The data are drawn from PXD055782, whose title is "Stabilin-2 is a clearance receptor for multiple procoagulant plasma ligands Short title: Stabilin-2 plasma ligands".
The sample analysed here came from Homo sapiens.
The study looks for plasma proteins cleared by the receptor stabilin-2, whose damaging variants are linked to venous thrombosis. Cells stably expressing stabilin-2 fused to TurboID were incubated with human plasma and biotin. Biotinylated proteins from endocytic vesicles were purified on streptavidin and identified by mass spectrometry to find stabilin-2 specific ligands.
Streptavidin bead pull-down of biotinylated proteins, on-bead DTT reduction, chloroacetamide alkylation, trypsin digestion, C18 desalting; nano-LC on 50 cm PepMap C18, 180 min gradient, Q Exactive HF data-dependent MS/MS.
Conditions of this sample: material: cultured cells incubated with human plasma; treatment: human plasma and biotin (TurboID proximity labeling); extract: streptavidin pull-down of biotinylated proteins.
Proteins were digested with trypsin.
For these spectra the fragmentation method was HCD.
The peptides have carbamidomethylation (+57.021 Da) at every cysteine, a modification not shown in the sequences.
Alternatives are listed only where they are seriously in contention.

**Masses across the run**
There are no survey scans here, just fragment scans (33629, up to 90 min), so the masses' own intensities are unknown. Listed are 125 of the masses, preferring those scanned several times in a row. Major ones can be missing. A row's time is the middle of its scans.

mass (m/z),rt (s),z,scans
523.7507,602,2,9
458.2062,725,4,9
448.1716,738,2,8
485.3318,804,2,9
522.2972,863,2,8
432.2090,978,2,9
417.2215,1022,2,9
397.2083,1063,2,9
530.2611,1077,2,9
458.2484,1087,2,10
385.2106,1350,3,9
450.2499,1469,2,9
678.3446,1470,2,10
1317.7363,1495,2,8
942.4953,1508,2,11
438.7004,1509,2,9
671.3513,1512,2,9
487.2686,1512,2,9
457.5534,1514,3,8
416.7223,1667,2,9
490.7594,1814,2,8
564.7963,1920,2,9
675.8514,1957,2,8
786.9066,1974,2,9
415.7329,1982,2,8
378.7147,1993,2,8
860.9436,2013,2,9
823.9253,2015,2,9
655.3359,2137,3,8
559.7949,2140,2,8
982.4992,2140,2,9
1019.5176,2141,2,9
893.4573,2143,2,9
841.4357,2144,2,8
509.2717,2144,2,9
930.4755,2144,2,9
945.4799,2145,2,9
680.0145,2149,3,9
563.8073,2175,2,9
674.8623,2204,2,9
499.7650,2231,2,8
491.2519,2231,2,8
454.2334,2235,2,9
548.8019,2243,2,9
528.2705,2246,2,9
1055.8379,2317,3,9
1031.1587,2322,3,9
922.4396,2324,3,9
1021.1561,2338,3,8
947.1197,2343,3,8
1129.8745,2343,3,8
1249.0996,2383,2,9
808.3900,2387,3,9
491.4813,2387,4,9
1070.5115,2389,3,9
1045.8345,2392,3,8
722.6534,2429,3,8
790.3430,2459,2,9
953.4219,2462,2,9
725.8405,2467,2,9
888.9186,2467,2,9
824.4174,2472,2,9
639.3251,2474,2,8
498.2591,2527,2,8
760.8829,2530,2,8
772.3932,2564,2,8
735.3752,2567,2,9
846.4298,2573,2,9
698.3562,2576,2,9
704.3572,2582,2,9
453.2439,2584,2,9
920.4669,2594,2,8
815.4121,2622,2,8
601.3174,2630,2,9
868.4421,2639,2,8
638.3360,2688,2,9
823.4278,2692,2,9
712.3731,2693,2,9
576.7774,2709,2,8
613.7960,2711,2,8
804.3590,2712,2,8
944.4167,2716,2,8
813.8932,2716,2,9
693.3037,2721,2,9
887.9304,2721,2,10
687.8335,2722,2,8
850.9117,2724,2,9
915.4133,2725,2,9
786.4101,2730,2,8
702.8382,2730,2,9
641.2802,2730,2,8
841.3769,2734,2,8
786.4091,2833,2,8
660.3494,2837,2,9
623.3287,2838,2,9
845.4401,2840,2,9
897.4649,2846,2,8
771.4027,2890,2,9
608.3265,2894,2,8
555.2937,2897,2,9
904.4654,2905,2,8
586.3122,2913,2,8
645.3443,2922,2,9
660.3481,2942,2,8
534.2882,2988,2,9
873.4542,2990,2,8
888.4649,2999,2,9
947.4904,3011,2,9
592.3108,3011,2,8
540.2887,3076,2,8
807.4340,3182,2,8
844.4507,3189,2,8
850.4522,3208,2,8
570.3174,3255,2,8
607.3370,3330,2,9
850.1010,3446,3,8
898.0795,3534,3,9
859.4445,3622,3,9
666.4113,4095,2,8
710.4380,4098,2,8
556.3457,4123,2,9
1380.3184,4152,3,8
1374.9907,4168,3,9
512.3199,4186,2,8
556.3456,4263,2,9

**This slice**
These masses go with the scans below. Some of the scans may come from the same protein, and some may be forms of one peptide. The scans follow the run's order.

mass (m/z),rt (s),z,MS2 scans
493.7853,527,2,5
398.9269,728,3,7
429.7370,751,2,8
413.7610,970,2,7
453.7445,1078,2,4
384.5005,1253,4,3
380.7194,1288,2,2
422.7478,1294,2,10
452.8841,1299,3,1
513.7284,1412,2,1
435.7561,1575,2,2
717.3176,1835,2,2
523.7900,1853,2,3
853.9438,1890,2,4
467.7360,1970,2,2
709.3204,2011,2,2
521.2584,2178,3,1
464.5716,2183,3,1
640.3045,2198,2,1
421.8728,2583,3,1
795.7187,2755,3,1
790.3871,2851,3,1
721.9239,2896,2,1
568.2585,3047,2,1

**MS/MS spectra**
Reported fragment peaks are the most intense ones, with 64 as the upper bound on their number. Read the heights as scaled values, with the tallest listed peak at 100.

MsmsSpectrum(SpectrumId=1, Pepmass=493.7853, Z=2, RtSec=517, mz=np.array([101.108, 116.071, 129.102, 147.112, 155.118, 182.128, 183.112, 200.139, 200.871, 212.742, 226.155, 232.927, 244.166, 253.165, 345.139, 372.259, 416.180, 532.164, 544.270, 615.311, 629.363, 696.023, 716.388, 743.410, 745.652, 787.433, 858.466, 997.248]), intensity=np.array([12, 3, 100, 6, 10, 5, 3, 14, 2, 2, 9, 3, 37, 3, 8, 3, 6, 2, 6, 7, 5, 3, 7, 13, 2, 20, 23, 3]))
Likeliest peptide: KAASGEAKPK
Estimated probability: 99%
Runners-up: -
Source protein: Histone H1.4 (H1-4, P10412) (or a close relative)
Annotation: 129.10 is y1-H2O; 244.17 is y2; 858.47 is y9; 787.43 is y8; 200.14 is b2; 743.41 is b8; 101.11 is a1; 226.16 is y2-H2O; 345.14 is int(ASGE); 716.39 is y7; 615.31 is b7; 147.11 is y1; 544.27 is b6; 629.36 is y6; 182.13 is b2-H2O; 183.11 is b2-NH3; 372.26 is y3; 253.17 is b3-H2O

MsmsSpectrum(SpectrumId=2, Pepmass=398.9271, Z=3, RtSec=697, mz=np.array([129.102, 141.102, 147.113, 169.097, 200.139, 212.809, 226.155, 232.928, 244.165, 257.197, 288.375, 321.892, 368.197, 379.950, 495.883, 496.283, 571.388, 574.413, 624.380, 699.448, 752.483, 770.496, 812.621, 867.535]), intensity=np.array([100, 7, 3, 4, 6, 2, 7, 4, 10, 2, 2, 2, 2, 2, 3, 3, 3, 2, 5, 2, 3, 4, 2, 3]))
Likeliest peptide: AKKPAGAAKKPK
Estimated probability: 99%
Runners-up: -
Source protein: Histone H1.4 (H1-4, P10412)
Annotation: 129.10 is y1-H2O; 244.17 is y2; 226.16 is y2-H2O; 200.14 is b2; 624.38 is b7; 770.50 is y8; 867.54 is y9; 147.11 is y1; 571.39 is y5; 496.28 is int(PAGAAK); 699.45 is y7

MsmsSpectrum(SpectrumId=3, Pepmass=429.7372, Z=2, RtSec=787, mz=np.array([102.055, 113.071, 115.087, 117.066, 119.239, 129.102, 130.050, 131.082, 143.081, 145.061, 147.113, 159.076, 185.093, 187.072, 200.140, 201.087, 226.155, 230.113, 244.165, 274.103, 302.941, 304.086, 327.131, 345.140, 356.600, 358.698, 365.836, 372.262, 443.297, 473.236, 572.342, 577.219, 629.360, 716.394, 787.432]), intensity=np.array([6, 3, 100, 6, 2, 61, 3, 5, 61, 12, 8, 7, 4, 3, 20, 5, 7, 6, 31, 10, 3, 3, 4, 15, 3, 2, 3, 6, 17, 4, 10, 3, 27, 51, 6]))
Compared with scan 1, this peptide measures about 128.10 Da lighter. The peaks in common include that scan's y1, y2, y3, y6, y7 and y8.
Likeliest peptide: AASGEAKPK
Estimated probability: 99%
Runners-up: -
Source protein: Histone H1.4 (H1-4, P10412) (or a close relative)
Annotation: 115.09 is a2; 129.10 is y1-H2O; 143.08 is b2; 716.39 is y7; 244.17 is y2; 629.36 is y6; 200.14 is int(AK); 443.30 is y4; 345.14 is int(ASGE); 145.06 is int(SG); 274.10 is int(SGE); 572.34 is y5; 147.11 is y1; 226.16 is y2-H2O; 159.08 is int(AS); 372.26 is y3; 787.43 is y8; 230.11 is b3; 102.06 is imm E; 117.07 is int(SG-CO); 131.08 is int(AS-CO); 201.09 is int(EA); 187.07 is int(GE); 358.70 is y7^2+

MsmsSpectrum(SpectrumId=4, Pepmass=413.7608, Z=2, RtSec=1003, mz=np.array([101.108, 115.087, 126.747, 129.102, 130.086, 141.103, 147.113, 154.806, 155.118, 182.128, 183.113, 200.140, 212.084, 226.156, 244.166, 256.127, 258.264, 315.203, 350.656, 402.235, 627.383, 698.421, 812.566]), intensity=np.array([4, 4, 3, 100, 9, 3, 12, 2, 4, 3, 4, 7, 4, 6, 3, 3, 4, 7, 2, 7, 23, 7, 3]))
Likeliest peptide: KAPKSPAK
Estimated probability: 98%
Runners-up: -
Source protein: Histone H1.4 (H1-4, P10412)
Annotation: 129.10 is y1-H2O; 627.38 is y6; 147.11 is y1; 130.09 is y1-NH3; 315.20 is y3; 698.42 is y7; 200.14 is b2; 402.24 is y4; 101.11 is a1; 183.11 is b2-NH3; 182.13 is b2-H2O

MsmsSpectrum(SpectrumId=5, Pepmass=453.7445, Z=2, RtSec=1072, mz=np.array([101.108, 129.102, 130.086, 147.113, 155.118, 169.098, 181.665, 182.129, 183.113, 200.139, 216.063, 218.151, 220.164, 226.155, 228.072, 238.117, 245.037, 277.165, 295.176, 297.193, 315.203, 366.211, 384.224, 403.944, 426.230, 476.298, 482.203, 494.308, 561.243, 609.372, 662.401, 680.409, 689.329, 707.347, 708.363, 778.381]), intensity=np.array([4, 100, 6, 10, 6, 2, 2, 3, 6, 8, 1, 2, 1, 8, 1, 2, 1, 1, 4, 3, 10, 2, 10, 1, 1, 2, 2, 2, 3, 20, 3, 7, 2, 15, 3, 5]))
Relative to scan 4, the neutral mass is about 79.97 Da heavier. Recurring here: scan 4's b2, y1 and y3. Moved by the same mass: scan 4's y4 to 482.20, y6 to 707.35, y7 to 778.38.
Likeliest peptide: KAPKS(+79.97)PAK
Estimated probability: 99%
Runners-up: -
Source protein: Histone H1.4 (H1-4, P10412)
Annotation: 129.10 is y1-H2O; 609.37 is y6-H3PO4; 707.35 is y6; 315.20 is y3; 384.22 is y4-H3PO4; 147.11 is y1; 226.16 is int(PK); 200.14 is b2; 680.41 is y7-H3PO4; 183.11 is b2-NH3; 130.09 is y1-NH3; 778.38 is y7; 101.11 is a1; 182.13 is b2-H2O; 297.19 is b3; 662.40 is b7-H3PO4; 561.24 is int(PKS(+79.97)PA); 689.33 is b6; 482.20 is y4; 494.31 is b5-H3PO4; 169.10 is int(AP); 218.15 is y2

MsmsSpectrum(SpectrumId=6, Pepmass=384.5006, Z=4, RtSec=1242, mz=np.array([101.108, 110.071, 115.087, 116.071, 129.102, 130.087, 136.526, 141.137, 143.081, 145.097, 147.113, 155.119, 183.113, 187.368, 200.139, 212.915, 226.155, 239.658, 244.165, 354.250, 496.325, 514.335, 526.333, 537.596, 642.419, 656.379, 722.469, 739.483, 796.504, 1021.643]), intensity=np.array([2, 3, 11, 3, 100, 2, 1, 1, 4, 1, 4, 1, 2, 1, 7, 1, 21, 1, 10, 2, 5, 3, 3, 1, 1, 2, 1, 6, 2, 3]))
Likeliest peptide: AAKPKTAKPKAAKPK
Estimated probability: 99%
Runners-up: -
Source protein: Histone H1.4 (H1-4, P10412)
Annotation: 129.10 is y1-H2O; 226.16 is y2-H2O; 115.09 is a2; 244.17 is y2; 739.48 is y7; 496.33 is b5; 147.11 is y1; 143.08 is b2; 526.33 is int(PKTAK); 514.34 is y5; 1021.64 is b10; 101.11 is imm K; 796.50 is b8; 354.25 is y3-H2O; 130.09 is y1-NH3; 239.66 is b5-H2O^2+

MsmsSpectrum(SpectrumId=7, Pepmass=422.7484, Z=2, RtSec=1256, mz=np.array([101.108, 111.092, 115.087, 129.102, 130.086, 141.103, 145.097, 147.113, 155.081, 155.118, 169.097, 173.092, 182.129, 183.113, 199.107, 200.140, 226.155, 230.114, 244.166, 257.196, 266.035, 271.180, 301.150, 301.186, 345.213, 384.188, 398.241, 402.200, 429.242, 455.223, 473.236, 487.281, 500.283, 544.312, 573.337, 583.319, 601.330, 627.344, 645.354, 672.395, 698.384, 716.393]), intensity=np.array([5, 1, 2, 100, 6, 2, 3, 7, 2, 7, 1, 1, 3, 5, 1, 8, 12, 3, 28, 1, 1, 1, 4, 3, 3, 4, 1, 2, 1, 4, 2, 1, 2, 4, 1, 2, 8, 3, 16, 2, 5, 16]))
Likeliest peptide: KATGAATPK
Estimated probability: 99%
Runners-up: -
Source protein: Histone H1.4 (H1-4, P10412)
Annotation: 129.10 is y1-H2O; 244.17 is y2; 716.39 is y8; 645.35 is y7; 226.16 is y2-H2O; 200.14 is b2; 601.33 is b7; 147.11 is y1; 130.09 is y1-NH3; 101.11 is a1; 698.38 is b8; 183.11 is b2-NH3; 544.31 is y6; 301.15 is int(ATGA); 230.11 is int(ATG); 627.34 is y7-H2O; 145.10 is int(AT-CO); 301.19 is b3; 182.13 is b2-H2O; 345.21 is y3; 500.28 is b6; 583.32 is b7-H2O; 155.08 is int(AT-H2O); 173.09 is int(AT); 487.28 is y5; 573.34 is a7; 199.11 is int(TP); 398.24 is y4-H2O; 429.24 is b5

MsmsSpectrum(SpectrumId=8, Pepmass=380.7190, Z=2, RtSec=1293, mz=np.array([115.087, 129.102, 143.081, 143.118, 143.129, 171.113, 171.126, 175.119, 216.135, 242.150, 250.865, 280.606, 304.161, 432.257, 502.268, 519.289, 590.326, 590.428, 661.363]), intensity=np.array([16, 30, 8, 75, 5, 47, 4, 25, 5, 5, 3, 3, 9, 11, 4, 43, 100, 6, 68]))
Likeliest peptide: VAASKER
Estimated probability: 99%
Runners-up: -
Source protein: Histone H1.4 (H1-4, P10412) (or a close relative)
Annotation: 590.33 is y5; 143.12 is a2; 661.36 is y6; 171.11 is b2; 519.29 is y4; 175.12 is y1; 115.09 is int(AA-CO); 432.26 is y3; 304.16 is y2; 143.08 is int(AA); 242.15 is b3; 216.14 is int(SK)

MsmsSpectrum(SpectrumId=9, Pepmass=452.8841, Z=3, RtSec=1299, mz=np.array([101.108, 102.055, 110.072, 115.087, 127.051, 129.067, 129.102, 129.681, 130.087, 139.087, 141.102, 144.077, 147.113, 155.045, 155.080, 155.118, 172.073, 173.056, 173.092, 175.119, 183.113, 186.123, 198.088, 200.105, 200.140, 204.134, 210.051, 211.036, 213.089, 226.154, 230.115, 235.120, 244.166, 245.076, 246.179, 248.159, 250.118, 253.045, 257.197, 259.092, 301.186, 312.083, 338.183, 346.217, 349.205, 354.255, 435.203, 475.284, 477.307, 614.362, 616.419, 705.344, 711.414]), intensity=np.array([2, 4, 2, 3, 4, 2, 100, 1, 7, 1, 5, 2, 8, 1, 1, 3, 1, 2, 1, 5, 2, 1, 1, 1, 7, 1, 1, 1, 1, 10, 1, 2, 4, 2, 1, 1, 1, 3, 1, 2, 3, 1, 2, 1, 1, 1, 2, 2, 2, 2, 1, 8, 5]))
Likeliest peptide: NGDEETPHKTTK
Estimated probability: 90%
Runners-up: -
Source protein: Protein O-mannosyl-transferase TMTC3 (TMTC3, Q6ZXV5)
Annotation: 129.10 is y1-H2O; 147.11 is y1; 130.09 is y1-NH3; 711.41 is y6; 102.06 is imm E; 101.11 is imm K; 477.31 is y4; 110.07 is imm H; 614.36 is y5; 144.08 is a2; 172.07 is b2; 349.21 is y3; 155.05 is b2-NH3; 248.16 is y2

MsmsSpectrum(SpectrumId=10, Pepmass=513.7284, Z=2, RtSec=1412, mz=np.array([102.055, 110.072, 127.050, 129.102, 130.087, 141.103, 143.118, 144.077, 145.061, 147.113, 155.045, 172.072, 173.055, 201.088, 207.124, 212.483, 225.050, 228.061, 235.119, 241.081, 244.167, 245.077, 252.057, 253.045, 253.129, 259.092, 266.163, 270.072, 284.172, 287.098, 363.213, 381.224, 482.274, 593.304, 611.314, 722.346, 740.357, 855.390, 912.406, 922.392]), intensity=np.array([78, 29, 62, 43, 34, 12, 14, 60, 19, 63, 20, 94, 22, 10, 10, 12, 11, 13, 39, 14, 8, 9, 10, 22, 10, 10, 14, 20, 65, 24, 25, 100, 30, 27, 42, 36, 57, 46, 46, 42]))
Compared with scan 9, this peptide measures about 330.19 Da lighter. Recurring here: scan 9's b2 and y1. Moved by the same mass: that scan's y5 to 284.17 (y2 here), y6 to 381.22 (y3 here).
Likeliest peptide: NGDEETPHK
Estimated probability: 99%
Runners-up: -
Source protein: Protein O-mannosyl-transferase TMTC3 (TMTC3, Q6ZXV5)
Annotation: 381.22 is y3; 172.07 is b2; 102.06 is imm E; 284.17 is y2; 147.11 is y1; 144.08 is a2; 740.36 is y6; 912.41 is y8; 855.39 is y7; 129.10 is y1-H2O; 611.31 is y5; 235.12 is int(PH); 722.35 is y6-H2O; 130.09 is y1-NH3; 482.27 is y4; 110.07 is imm H; 593.30 is y5-H2O; 363.21 is y3-H2O; 287.10 is b3; 173.06 is int(GD); 270.07 is b3-NH3; 155.05 is b2-NH3; 145.06 is int(GD-CO); 241.08 is int(EE-H2O); 266.16 is y2-H2O; 207.12 is int(PH-CO); 259.09 is int(EE); 245.08 is int(DE)

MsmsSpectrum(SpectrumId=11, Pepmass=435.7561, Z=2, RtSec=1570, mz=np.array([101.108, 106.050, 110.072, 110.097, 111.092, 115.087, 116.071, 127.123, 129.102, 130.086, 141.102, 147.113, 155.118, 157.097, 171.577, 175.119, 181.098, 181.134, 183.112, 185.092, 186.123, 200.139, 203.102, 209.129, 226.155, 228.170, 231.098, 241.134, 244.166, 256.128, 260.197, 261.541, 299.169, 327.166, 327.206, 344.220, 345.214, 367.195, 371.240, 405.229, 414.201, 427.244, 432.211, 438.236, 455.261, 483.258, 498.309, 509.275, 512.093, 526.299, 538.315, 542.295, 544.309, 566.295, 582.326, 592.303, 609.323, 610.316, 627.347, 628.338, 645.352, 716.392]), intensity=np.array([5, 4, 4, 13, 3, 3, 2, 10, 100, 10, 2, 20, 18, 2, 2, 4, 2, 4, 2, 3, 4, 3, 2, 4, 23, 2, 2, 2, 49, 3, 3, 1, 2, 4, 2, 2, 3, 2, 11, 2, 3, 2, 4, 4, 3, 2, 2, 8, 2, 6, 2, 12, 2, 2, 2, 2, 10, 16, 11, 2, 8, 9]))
Compared with scan 7, this peptide measures about 26.02 Da heavier. Recurring here: scan 7's y1, y2, y3, y6, y7 and y8. Moved by the same mass: scan 7's b2 to 226.16, b3 to 327.21, b5 to 455.26, b6 to 526.30, b7 to 627.35.
Likeliest peptide: (+26.02)-KATGAATPK
Estimated probability: 90%
Runners-up: -
Source protein: Histone H1.4 (H1-4, P10412)
Annotation: 129.10 is y1-H2O; 244.17 is y2; 226.16 is b2; 147.11 is y1; 155.12 is b1; 610.32 is b7-NH3; 627.35 is b7; 130.09 is y1-NH3; 127.12 is a1; 716.39 is y8; 645.35 is y7; 509.28 is b6-NH3; 526.30 is b6; 101.11 is imm K; 438.24 is b5-NH3; 209.13 is b2-NH3; 345.21 is y3; 455.26 is b5; 427.24 is precursor-NH3^2+; 327.21 is b3; 544.31 is y6; 367.20 is b4-NH3

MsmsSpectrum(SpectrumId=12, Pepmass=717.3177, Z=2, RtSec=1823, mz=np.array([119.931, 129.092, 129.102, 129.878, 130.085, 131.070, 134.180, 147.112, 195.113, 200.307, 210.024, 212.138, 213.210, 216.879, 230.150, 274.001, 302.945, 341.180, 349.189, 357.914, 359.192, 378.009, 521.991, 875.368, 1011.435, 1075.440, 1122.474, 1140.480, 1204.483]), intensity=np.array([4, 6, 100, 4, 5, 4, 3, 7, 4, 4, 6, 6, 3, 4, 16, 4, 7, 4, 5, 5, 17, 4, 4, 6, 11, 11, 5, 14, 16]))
Likeliest peptide: TKEAEESYM(+15.99)MAK
Estimated probability: 85%
Runners-up: something else - 15%
Source protein: Protein O-mannosyl-transferase TMTC3 (TMTC3, Q6ZXV5)
Annotation: 129.10 is y1-H2O; 359.19 is b3; 230.15 is b2; 1204.48 is y10; 1140.48 is y10-CH4SO; 1075.44 is y9; 1011.44 is y9-CH4SO; 147.11 is y1; 212.14 is b2-H2O; 875.37 is y7; 130.09 is y1-NH3; 349.19 is y3; 341.18 is b3-H2O

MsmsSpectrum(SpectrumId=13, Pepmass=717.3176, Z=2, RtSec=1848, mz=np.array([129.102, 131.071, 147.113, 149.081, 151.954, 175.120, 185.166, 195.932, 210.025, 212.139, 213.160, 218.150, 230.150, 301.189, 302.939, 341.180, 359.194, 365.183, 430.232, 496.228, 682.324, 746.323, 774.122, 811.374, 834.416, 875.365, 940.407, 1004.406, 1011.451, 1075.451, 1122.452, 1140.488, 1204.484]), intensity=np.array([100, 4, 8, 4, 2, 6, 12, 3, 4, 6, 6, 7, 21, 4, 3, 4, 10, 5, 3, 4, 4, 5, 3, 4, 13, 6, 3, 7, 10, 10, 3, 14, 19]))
Same precursor as scan 12 and at about the same time. A modification may sit on another residue here, which would move the fragments between the two sites. Shared peaks include that scan's b2, b3, y1, y7, y9 and y10.
Likeliest peptide: TKEAEESYMM(+15.99)AK
Estimated probability: 85%
Runners-up: TKEAEESYM(+15.99)MAK - 10%
Positional isomers that this scan does not fully resolve.
Source protein: Protein O-mannosyl-transferase TMTC3 (TMTC3, Q6ZXV5)
Annotation for the leading candidate: 129.10 is y1-H2O; 230.15 is b2; 1204.48 is y10; 1140.49 is y10-CH4SO; 1075.45 is y9; 359.19 is b3; 1011.45 is y9-CH4SO; 147.11 is y1; 1004.41 is y8; 218.15 is y2; 212.14 is b2-H2O; 875.37 is y7; 746.32 is y6; 365.18 is y3; 301.19 is y3-CH4SO; 496.23 is y4; 682.32 is y6-CH4SO; 341.18 is b3-H2O; 940.41 is y8-CH4SO; 430.23 is b4

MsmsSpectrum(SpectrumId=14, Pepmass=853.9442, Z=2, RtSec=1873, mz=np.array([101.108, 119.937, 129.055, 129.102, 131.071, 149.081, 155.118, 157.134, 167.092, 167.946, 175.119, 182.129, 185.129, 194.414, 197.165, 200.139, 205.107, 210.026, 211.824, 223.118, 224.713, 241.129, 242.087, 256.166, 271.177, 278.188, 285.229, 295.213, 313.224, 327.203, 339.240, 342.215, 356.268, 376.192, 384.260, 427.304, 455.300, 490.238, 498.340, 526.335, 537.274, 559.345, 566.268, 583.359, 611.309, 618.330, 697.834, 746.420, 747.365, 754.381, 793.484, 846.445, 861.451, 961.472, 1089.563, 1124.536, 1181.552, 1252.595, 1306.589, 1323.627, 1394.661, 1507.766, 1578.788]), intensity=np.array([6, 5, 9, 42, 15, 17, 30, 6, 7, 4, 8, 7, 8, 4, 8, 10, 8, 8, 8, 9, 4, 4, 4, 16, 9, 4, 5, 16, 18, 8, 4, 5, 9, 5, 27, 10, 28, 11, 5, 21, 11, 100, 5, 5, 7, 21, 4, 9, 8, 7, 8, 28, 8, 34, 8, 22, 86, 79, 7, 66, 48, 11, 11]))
Likeliest peptide: KALAAAGYDVEKNNSR
Estimated probability: 99%
Runners-up: -
Source protein: Histone H1.4 (H1-4, P10412) (or a close relative)
Annotation: 1181.55 is y10; 1252.60 is y11; 1323.63 is y12; 1394.66 is y13; 961.47 is y8; 455.30 is b5; 846.45 is y7; 384.26 is b4; 1124.54 is y9; 526.34 is b6; 618.33 is y5; 313.22 is b3; 295.21 is b3-H2O; 256.17 is int(ALA); 1578.79 is y15; 490.24 is y4; 1507.77 is y14; 427.30 is a5; 200.14 is b2; 746.42 is b8; 356.27 is a4; 185.13 is int(AL); 1089.56 is b11; 747.37 is y6; 327.20 is int(ALAA); 175.12 is y1; 861.45 is b9; 754.38 is y14^2+; 182.13 is b2-H2O; 1306.59 is y12-NH3; 101.11 is a1; 157.13 is int(AL-CO); 285.23 is a3; 376.19 is y3; 583.36 is b7; 498.34 is a6; 697.83 is y13^2+

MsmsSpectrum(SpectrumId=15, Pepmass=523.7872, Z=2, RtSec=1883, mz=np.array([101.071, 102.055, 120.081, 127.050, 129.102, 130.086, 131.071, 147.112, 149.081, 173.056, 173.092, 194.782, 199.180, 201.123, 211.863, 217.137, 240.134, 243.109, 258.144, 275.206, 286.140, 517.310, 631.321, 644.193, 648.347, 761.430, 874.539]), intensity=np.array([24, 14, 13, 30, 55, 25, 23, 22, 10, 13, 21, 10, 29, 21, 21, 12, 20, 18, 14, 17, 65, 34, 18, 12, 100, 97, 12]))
Likeliest peptide: GDILMNQKK
Estimated probability: 99%
Runners-up: -
Source protein: Protein O-mannosyl-transferase TMTC3 (TMTC3, Q6ZXV5)
Annotation: 648.35 is y5; 761.43 is y6; 286.14 is b3; 129.10 is y1-H2O; 517.31 is y4; 130.09 is y1-NH3; 101.07 is imm Q; 147.11 is y1; 631.32 is y5-NH3; 243.11 is int(NQ); 275.21 is y2; 258.14 is a3; 173.06 is b2

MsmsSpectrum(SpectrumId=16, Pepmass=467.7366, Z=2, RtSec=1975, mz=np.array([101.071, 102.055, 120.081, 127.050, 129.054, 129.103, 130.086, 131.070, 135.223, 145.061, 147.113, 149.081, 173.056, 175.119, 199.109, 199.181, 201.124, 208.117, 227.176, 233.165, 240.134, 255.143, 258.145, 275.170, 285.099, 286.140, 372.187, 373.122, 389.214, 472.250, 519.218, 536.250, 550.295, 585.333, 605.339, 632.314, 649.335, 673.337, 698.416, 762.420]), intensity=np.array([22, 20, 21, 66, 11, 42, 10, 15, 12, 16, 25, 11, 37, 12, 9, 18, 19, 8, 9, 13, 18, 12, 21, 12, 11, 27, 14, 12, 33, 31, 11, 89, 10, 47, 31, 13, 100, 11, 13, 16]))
Compared with scan 15, the neutral mass is about 112.10 Da lighter. Shared peaks include that scan's b2, b3 and y1. Shifted by that mass: scan 15's y5 to 536.25 (y4 here), y6 to 649.34 (y5 here).
Likeliest peptide: GDILM(+15.99)NQK
Estimated probability: 99%
Runners-up: -
Source protein: Protein O-mannosyl-transferase TMTC3 (TMTC3, Q6ZXV5)
Annotation: 649.34 is y5; 536.25 is y4; 585.33 is y5-CH4SO; 129.10 is y1-H2O; 173.06 is b2; 389.21 is y3; 472.25 is y4-CH4SO; 286.14 is b3; 147.11 is y1; 101.07 is imm Q; 258.15 is a3; 199.18 is int(IL-CO); 762.42 is y6; 145.06 is a2; 372.19 is y3-NH3; 698.42 is y6-CH4SO; 632.31 is y5-NH3; 275.17 is y2; 519.22 is y4-NH3; 130.09 is y1-NH3; 227.18 is int(IL)

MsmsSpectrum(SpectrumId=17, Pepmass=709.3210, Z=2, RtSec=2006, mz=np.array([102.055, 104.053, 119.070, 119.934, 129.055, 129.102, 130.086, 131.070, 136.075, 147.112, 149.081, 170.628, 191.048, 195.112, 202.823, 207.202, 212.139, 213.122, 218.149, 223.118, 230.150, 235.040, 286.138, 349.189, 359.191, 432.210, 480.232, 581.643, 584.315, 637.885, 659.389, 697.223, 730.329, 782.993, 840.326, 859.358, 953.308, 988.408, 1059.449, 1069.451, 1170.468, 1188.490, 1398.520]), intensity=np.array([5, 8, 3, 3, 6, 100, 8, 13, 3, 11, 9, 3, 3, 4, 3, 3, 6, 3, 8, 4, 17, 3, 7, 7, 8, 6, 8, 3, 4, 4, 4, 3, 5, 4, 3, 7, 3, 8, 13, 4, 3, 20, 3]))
Compared with scan 13, this peptide measures about 15.99 Da lighter. The peaks in common include that scan's b2, b3, y1 and y2. Shifted by that mass: scan 13's y3 to 349.19, y4 to 480.23, y6 to 730.33, y7 to 859.36, y8 to 988.41.
Likeliest peptide: TKEAEESYMMAK
Estimated probability: 99%
Runners-up: -
Source protein: Protein O-mannosyl-transferase TMTC3 (TMTC3, Q6ZXV5)
Annotation: 129.10 is y1-H2O; 1188.49 is y10; 230.15 is b2; 1059.45 is y9; 147.11 is y1; 104.05 is imm M; 218.15 is y2; 130.09 is y1-NH3; 988.41 is y8; 480.23 is y4; 359.19 is b3; 859.36 is y7; 349.19 is y3; 212.14 is b2-H2O; 730.33 is y6; 102.06 is imm E; 1069.45 is b9; 1170.47 is y10-H2O; 213.12 is b2-NH3; 136.08 is imm Y

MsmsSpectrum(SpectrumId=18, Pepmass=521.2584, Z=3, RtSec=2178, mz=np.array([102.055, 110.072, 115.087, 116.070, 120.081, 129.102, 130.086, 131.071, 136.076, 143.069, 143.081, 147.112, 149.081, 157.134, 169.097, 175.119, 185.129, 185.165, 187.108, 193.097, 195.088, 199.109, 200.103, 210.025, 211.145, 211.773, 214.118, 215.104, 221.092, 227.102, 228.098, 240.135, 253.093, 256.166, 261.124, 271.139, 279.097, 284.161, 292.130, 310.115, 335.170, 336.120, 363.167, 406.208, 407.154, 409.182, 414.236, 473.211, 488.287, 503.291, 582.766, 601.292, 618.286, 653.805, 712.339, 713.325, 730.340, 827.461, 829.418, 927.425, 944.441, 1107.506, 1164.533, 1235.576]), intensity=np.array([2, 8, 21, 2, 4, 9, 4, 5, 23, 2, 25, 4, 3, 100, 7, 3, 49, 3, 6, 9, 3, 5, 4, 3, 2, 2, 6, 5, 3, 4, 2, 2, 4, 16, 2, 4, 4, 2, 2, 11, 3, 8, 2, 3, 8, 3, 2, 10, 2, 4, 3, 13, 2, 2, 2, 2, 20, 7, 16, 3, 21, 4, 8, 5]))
Likeliest peptide: ALAAAGYDVEKNN(-17.03)SR
Estimated probability: 35%
Runners-up: ALAAAGYDVEKN(-17.03)NSR - 35%; something else - 30%
Positional isomers that this scan does not fully resolve.
Source protein: Histone H1.4 (H1-4, P10412) (or a close relative), if the peptide is right
Annotation for the leading candidate: 157.13 is a2; 185.13 is b2; 143.08 is int(AA); 136.08 is imm Y; 115.09 is int(AA-CO); 944.44 is y8; 730.34 is y6; 256.17 is b3; 829.42 is y7; 473.21 is y4; 193.10 is int(GY-CO); 1164.53 is y10; 336.12 is int(GYD); 407.15 is int(AGYD); 187.11 is int(DV-CO); 214.12 is int(AAA); 1235.58 is y11; 215.10 is int(DV); 271.14 is int(AAAG); 200.10 is int(AAG); 1107.51 is y9; 279.10 is int(YD); 221.09 is int(GY); 175.12 is y1; 406.21 is y7-H2O^2+; 582.77 is y10^2+; 927.43 is y8-NH3; 653.81 is y12^2+; 292.13 is int(AGY); 102.06 is imm E; 713.33 is y6-NH3; 712.34 is y6-H2O; 618.29 is y11^2+; 363.17 is int(AAGY)

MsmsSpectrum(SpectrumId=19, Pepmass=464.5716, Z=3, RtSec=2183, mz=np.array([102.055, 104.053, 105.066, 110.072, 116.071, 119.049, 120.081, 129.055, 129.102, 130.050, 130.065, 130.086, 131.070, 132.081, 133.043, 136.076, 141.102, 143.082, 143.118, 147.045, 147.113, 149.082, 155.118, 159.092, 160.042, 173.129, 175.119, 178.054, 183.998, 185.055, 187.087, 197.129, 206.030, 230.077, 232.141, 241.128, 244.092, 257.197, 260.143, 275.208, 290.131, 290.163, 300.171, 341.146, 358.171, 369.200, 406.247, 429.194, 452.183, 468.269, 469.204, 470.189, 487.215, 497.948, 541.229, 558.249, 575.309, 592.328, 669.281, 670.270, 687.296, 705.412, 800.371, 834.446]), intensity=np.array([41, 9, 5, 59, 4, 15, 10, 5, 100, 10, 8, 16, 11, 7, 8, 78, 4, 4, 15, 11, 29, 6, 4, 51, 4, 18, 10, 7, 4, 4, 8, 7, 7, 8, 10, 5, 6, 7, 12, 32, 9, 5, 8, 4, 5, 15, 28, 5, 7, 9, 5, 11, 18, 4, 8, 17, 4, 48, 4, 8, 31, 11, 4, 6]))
Likeliest peptide: KDNEAEIWMKK
Estimated probability: 99%
Runners-up: -
Source protein: Protein O-mannosyl-transferase TMTC3 (TMTC3, Q6ZXV5)
Annotation: 129.10 is y1-H2O; 159.09 is imm W; 592.33 is y4; 102.06 is imm E; 275.21 is y2; 687.30 is b6; 147.11 is y1; 406.25 is y3; 487.22 is b4; 558.25 is b5; 130.09 is y1-NH3; 705.41 is y5; 470.19 is b4-NH3; 104.05 is imm M; 541.23 is b5-NH3; 670.27 is b6-NH3; 257.20 is y2-H2O; 834.45 is y6; 469.20 is b4-H2O; 358.17 is b3; 800.37 is b7; 669.28 is b6-H2O; 341.15 is b3-NH3; 575.31 is y4-NH3

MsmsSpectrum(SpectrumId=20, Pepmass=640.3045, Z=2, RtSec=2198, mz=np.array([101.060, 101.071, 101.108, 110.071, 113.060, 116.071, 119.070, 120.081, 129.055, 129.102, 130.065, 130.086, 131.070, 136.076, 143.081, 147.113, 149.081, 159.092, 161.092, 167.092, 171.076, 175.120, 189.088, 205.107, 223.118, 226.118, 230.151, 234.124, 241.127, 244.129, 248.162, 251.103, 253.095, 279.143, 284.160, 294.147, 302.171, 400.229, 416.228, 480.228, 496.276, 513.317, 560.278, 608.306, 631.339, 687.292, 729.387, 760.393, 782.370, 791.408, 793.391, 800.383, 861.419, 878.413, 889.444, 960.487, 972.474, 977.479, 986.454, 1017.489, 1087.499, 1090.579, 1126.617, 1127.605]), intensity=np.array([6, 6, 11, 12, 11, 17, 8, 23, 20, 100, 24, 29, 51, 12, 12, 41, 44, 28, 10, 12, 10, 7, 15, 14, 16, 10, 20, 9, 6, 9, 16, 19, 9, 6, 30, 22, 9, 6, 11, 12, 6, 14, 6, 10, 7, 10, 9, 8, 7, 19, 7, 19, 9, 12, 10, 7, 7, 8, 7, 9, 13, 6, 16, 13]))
Compared with scan 19, the neutral mass is about 112.10 Da lighter. Recurring here: that scan's b6, b7 and y1. Shifted by that mass: that scan's y3 to 294.15 (y2 here), y4 to 480.23 (y3 here).
Likeliest peptide: KDNEAEIWM(+15.99)K
Estimated probability: 99%
Runners-up: -
Source protein: Protein O-mannosyl-transferase TMTC3 (TMTC3, Q6ZXV5)
Annotation: 129.10 is y1-H2O; 147.11 is y1; 130.09 is y1-NH3; 159.09 is imm W; 294.15 is y2; 230.15 is y2-CH4SO; 800.38 is b7; 1087.50 is y9-CH4SO; 480.23 is y3; 101.11 is a1; 416.23 is y3-CH4SO; 608.31 is precursor-CH4SO^2+; 687.29 is b6; 226.12 is b2-H2O; 244.13 is b2; 729.39 is y6-CH4SO; 986.45 is b8; 972.47 is y8-CH4SO; 793.39 is y6; 782.37 is b7-H2O

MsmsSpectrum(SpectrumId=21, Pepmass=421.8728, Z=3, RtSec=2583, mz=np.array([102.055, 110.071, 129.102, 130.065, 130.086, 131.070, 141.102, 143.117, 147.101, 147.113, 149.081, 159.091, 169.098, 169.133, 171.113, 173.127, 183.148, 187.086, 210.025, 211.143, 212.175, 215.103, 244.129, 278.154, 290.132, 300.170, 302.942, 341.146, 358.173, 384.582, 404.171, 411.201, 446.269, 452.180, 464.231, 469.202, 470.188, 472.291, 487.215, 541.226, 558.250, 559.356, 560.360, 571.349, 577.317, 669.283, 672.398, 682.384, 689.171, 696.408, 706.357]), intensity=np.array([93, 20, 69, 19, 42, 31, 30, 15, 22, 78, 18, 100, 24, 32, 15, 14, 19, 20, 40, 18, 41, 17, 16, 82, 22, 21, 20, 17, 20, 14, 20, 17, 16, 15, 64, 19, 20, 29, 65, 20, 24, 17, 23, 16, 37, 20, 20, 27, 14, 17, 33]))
Compared with scan 20, the neutral mass is about 16.00 Da lighter. The peaks in common include that scan's b2 and y1. Shifted by that mass: scan 20's y2 to 278.15, y3 to 464.23.
Likeliest peptide: KDNEAEIWMK
Estimated probability: 99%
Runners-up: -
Source protein: Protein O-mannosyl-transferase TMTC3 (TMTC3, Q6ZXV5)
Annotation: 159.09 is imm W; 102.06 is imm E; 278.15 is y2; 147.11 is y1; 129.10 is y1-H2O; 487.22 is b4; 464.23 is y3; 130.09 is y1-NH3; 577.32 is y4; 706.36 is y5; 558.25 is b5; 300.17 is int(IW); 669.28 is b6-H2O; 470.19 is b4-NH3; 358.17 is b3; 541.23 is b5-NH3; 469.20 is b4-H2O; 341.15 is b3-NH3; 244.13 is b2

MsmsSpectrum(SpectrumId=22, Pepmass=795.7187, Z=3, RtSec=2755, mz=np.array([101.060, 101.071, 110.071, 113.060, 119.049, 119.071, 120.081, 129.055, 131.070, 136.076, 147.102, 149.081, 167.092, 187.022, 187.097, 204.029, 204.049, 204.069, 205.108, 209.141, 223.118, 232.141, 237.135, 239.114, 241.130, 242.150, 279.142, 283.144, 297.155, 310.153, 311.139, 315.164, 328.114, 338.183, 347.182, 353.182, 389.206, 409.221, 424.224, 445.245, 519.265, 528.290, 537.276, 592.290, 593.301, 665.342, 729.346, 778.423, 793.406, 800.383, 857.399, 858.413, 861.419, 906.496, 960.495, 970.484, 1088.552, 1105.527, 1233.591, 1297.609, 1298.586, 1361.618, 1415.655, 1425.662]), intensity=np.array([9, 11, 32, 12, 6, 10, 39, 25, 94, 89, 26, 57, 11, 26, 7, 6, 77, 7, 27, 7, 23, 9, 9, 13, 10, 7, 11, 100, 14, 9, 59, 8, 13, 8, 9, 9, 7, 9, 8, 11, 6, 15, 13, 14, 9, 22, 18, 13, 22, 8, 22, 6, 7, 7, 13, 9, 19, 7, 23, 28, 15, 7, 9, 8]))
Likeliest peptide: YFLQATHVQPDDIGAHM(+15.99)NVGR
Estimated probability: 99%
Runners-up: -
Source protein: Protein O-mannosyl-transferase TMTC3 (TMTC3, Q6ZXV5)
Annotation: 283.14 is a2; 136.08 is imm Y; 311.14 is b2; 120.08 is imm F; 110.07 is imm H; 1297.61 is y12; 1233.59 is y12-CH4SO; 793.41 is y8-CH4SO; 857.40 is y8; 1088.55 is b9; 729.35 is y6; 528.29 is y5-CH4SO; 592.29 is y5; 960.50 is b8; 328.11 is int(PDD); 239.11 is int(TH); 101.07 is imm Q; 445.25 is y4; 1415.66 is b12; 970.48 is y9; 409.22 is int(ATHV); 310.15 is int(ATH); 232.14 is y2; 237.14 is int(HV); 593.30 is b10^2+; 424.22 is b3; 800.38 is y7; 338.18 is int(THV); 1425.66 is y13; 861.42 is b7; 242.15 is int(LQ); 209.14 is int(HV-CO)

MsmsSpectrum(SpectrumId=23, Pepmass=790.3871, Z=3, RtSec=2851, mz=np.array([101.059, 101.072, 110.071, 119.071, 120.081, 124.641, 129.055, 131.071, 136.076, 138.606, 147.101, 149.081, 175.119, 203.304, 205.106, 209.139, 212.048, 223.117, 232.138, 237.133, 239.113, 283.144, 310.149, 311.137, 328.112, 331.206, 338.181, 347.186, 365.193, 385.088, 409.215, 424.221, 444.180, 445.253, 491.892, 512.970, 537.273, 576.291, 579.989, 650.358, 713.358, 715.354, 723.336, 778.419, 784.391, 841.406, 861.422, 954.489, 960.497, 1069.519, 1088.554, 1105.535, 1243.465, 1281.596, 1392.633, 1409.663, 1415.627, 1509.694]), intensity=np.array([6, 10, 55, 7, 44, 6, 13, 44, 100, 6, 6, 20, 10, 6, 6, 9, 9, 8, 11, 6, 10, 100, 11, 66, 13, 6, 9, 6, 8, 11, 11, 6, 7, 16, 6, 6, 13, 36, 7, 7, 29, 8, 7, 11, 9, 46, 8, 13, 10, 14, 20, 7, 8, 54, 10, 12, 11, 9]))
Against scan 22, this peptide measures about 15.99 Da lighter. The peaks in common include scan 22's b2, b3, b7, b8, b9, y2 and y4. Moved by the same mass: scan 22's y5 to 576.29, y6 to 713.36, y7 to 784.39, y8 to 841.41, y9 to 954.49.
Likeliest peptide: YFLQATHVQPDDIGAHMNVGR
Estimated probability: 99%
Runners-up: -
Source protein: Protein O-mannosyl-transferase TMTC3 (TMTC3, Q6ZXV5)
Annotation: 136.08 is imm Y; 283.14 is a2; 311.14 is b2; 110.07 is imm H; 1281.60 is y12; 841.41 is y8; 120.08 is imm F; 576.29 is y5; 713.36 is y6; 1088.55 is b9; 445.25 is y4; 1069.52 is y10; 954.49 is y9; 328.11 is int(PDD); 1409.66 is y13; 310.15 is int(ATH); 232.14 is y2; 1392.63 is y13-NH3; 101.07 is imm Q; 960.50 is b8; 175.12 is y1; 239.11 is int(TH); 338.18 is int(THV); 209.14 is int(HV-CO); 784.39 is y7; 861.42 is b7; 365.19 is int(HVQ); 424.22 is b3; 237.13 is int(HV); 331.21 is y3

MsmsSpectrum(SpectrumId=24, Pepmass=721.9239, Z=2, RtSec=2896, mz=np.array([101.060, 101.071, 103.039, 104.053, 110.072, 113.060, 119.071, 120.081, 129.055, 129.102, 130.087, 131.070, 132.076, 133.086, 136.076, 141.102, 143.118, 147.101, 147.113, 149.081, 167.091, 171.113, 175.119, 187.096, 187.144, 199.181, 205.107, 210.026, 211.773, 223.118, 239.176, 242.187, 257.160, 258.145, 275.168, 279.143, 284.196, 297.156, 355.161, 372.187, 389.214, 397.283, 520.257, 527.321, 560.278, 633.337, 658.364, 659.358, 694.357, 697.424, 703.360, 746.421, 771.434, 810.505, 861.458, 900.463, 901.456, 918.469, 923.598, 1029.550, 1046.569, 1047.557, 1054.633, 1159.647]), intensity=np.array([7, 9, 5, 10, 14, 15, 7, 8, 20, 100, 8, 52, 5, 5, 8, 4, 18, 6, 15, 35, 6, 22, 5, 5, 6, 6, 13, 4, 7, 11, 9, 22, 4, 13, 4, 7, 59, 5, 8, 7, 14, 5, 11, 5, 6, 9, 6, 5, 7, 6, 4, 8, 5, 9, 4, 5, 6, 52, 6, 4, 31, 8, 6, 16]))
Relative to scan 16, this peptide measures about 508.37 Da heavier. The peaks in common include scan 16's y1, y2 and y3.
Likeliest peptide: GLILKGDILMNQK
Estimated probability: 99%
Runners-up: -
Source protein: Protein O-mannosyl-transferase TMTC3 (TMTC3, Q6ZXV5)
Annotation: 129.10 is y1-H2O; 284.20 is b3; 918.47 is y8; 1046.57 is y9; 171.11 is b2; 242.19 is int(LK); 143.12 is a2; 1159.65 is y10; 147.11 is y1; 389.21 is y3; 258.15 is y2-NH3; 520.26 is y4; 104.05 is imm M; 633.34 is y5; 810.51 is b8; 101.07 is imm Q; 130.09 is y1-NH3; 746.42 is y6; 372.19 is y3-NH3; 901.46 is y8-NH3; 1054.63 is b10; 697.42 is b7; 923.60 is b9; 900.46 is y8-H2O; 397.28 is b4; 275.17 is y2; 257.16 is y2-H2O; 861.46 is y7; 1029.55 is y9-NH3

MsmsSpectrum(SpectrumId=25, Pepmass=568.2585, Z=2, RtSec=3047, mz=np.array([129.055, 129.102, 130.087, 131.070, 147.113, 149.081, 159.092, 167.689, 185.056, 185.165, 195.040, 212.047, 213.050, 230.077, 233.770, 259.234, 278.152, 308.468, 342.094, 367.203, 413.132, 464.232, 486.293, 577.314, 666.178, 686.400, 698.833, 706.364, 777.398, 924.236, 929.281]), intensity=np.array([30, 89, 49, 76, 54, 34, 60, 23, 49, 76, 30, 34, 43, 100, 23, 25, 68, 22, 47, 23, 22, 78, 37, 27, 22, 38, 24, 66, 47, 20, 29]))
Compared with scan 21, this peptide measures about 128.09 Da lighter. Shared peaks include scan 21's y1, y2, y3, y4 and y5. Shifted by that mass: scan 21's b3 to 230.08 (b2 here).
Likeliest peptide: DNEAEIWMK
Estimated probability: 99%
Runners-up: -
Source protein: Protein O-mannosyl-transferase TMTC3 (TMTC3, Q6ZXV5)
Annotation: 230.08 is b2; 129.10 is y1-H2O; 464.23 is y3; 278.15 is y2; 706.36 is y5; 159.09 is imm W; 147.11 is y1; 130.09 is y1-NH3; 777.40 is y6; 342.09 is b3-NH3; 213.05 is b2-NH3; 577.31 is y4; 413.13 is b4-NH3

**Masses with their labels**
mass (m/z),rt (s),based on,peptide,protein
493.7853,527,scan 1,KAASGEAKPK,H1-4 (or a close relative)
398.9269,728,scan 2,AKKPAGAAKKPK,H1-4
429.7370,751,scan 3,AASGEAKPK,H1-4 (or a close relative)
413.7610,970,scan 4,KAPKSPAK,H1-4
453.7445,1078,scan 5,KAPKS(+79.97)PAK,H1-4
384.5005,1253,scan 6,AAKPKTAKPKAAKPK,H1-4
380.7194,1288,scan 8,VAASKER,H1-4 (or a close relative)
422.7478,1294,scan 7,KATGAATPK,H1-4
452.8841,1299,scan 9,NGDEETPHKTTK,TMTC3
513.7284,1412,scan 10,NGDEETPHK,TMTC3
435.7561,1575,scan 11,(+26.02)-KATGAATPK,H1-4
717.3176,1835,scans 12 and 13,TKEAEESYM(+15.99)MAK,TMTC3
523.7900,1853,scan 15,GDILMNQKK,TMTC3
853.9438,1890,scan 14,KALAAAGYDVEKNNSR,H1-4 (or a close relative)
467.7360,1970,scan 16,GDILM(+15.99)NQK,TMTC3
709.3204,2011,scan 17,TKEAEESYMMAK,TMTC3
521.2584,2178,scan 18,ALAAAGYDVEKNN(-17.03)SR (only a guess),"H1-4 (or a close relative), if the peptide is right"
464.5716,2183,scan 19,KDNEAEIWMKK,TMTC3
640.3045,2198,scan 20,KDNEAEIWM(+15.99)K,TMTC3
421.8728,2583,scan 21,KDNEAEIWMK,TMTC3
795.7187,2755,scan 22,YFLQATHVQPDDIGAHM(+15.99)NVGR,TMTC3
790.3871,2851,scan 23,YFLQATHVQPDDIGAHMNVGR,TMTC3
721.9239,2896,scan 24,GLILKGDILMNQK,TMTC3
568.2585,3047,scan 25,DNEAEIWMK,TMTC3

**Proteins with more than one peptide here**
- Scans 1, 2, 3, 4, 5, 6, 7, 8, 11 and 14: 8 peptides of Histone H1.4 (H1-4, P10412). These scans cover residues 48-54, 64-79, 110-119, 128-148, 183-190 and 198-212 of its 219 residues. 4 of the peptides could also come from a close relative. Scan 18 may belong here too.
- Scans 9, 10, 12, 13, 15, 16, 17, 19, 20, 21, 22, 23, 24 and 25: 10 peptides of Protein O-mannosyl-transferase TMTC3 (TMTC3, Q6ZXV5). These scans cover residues 468-488, 496-507, 684-694, 739-752 and 878-889 of its 915 residues.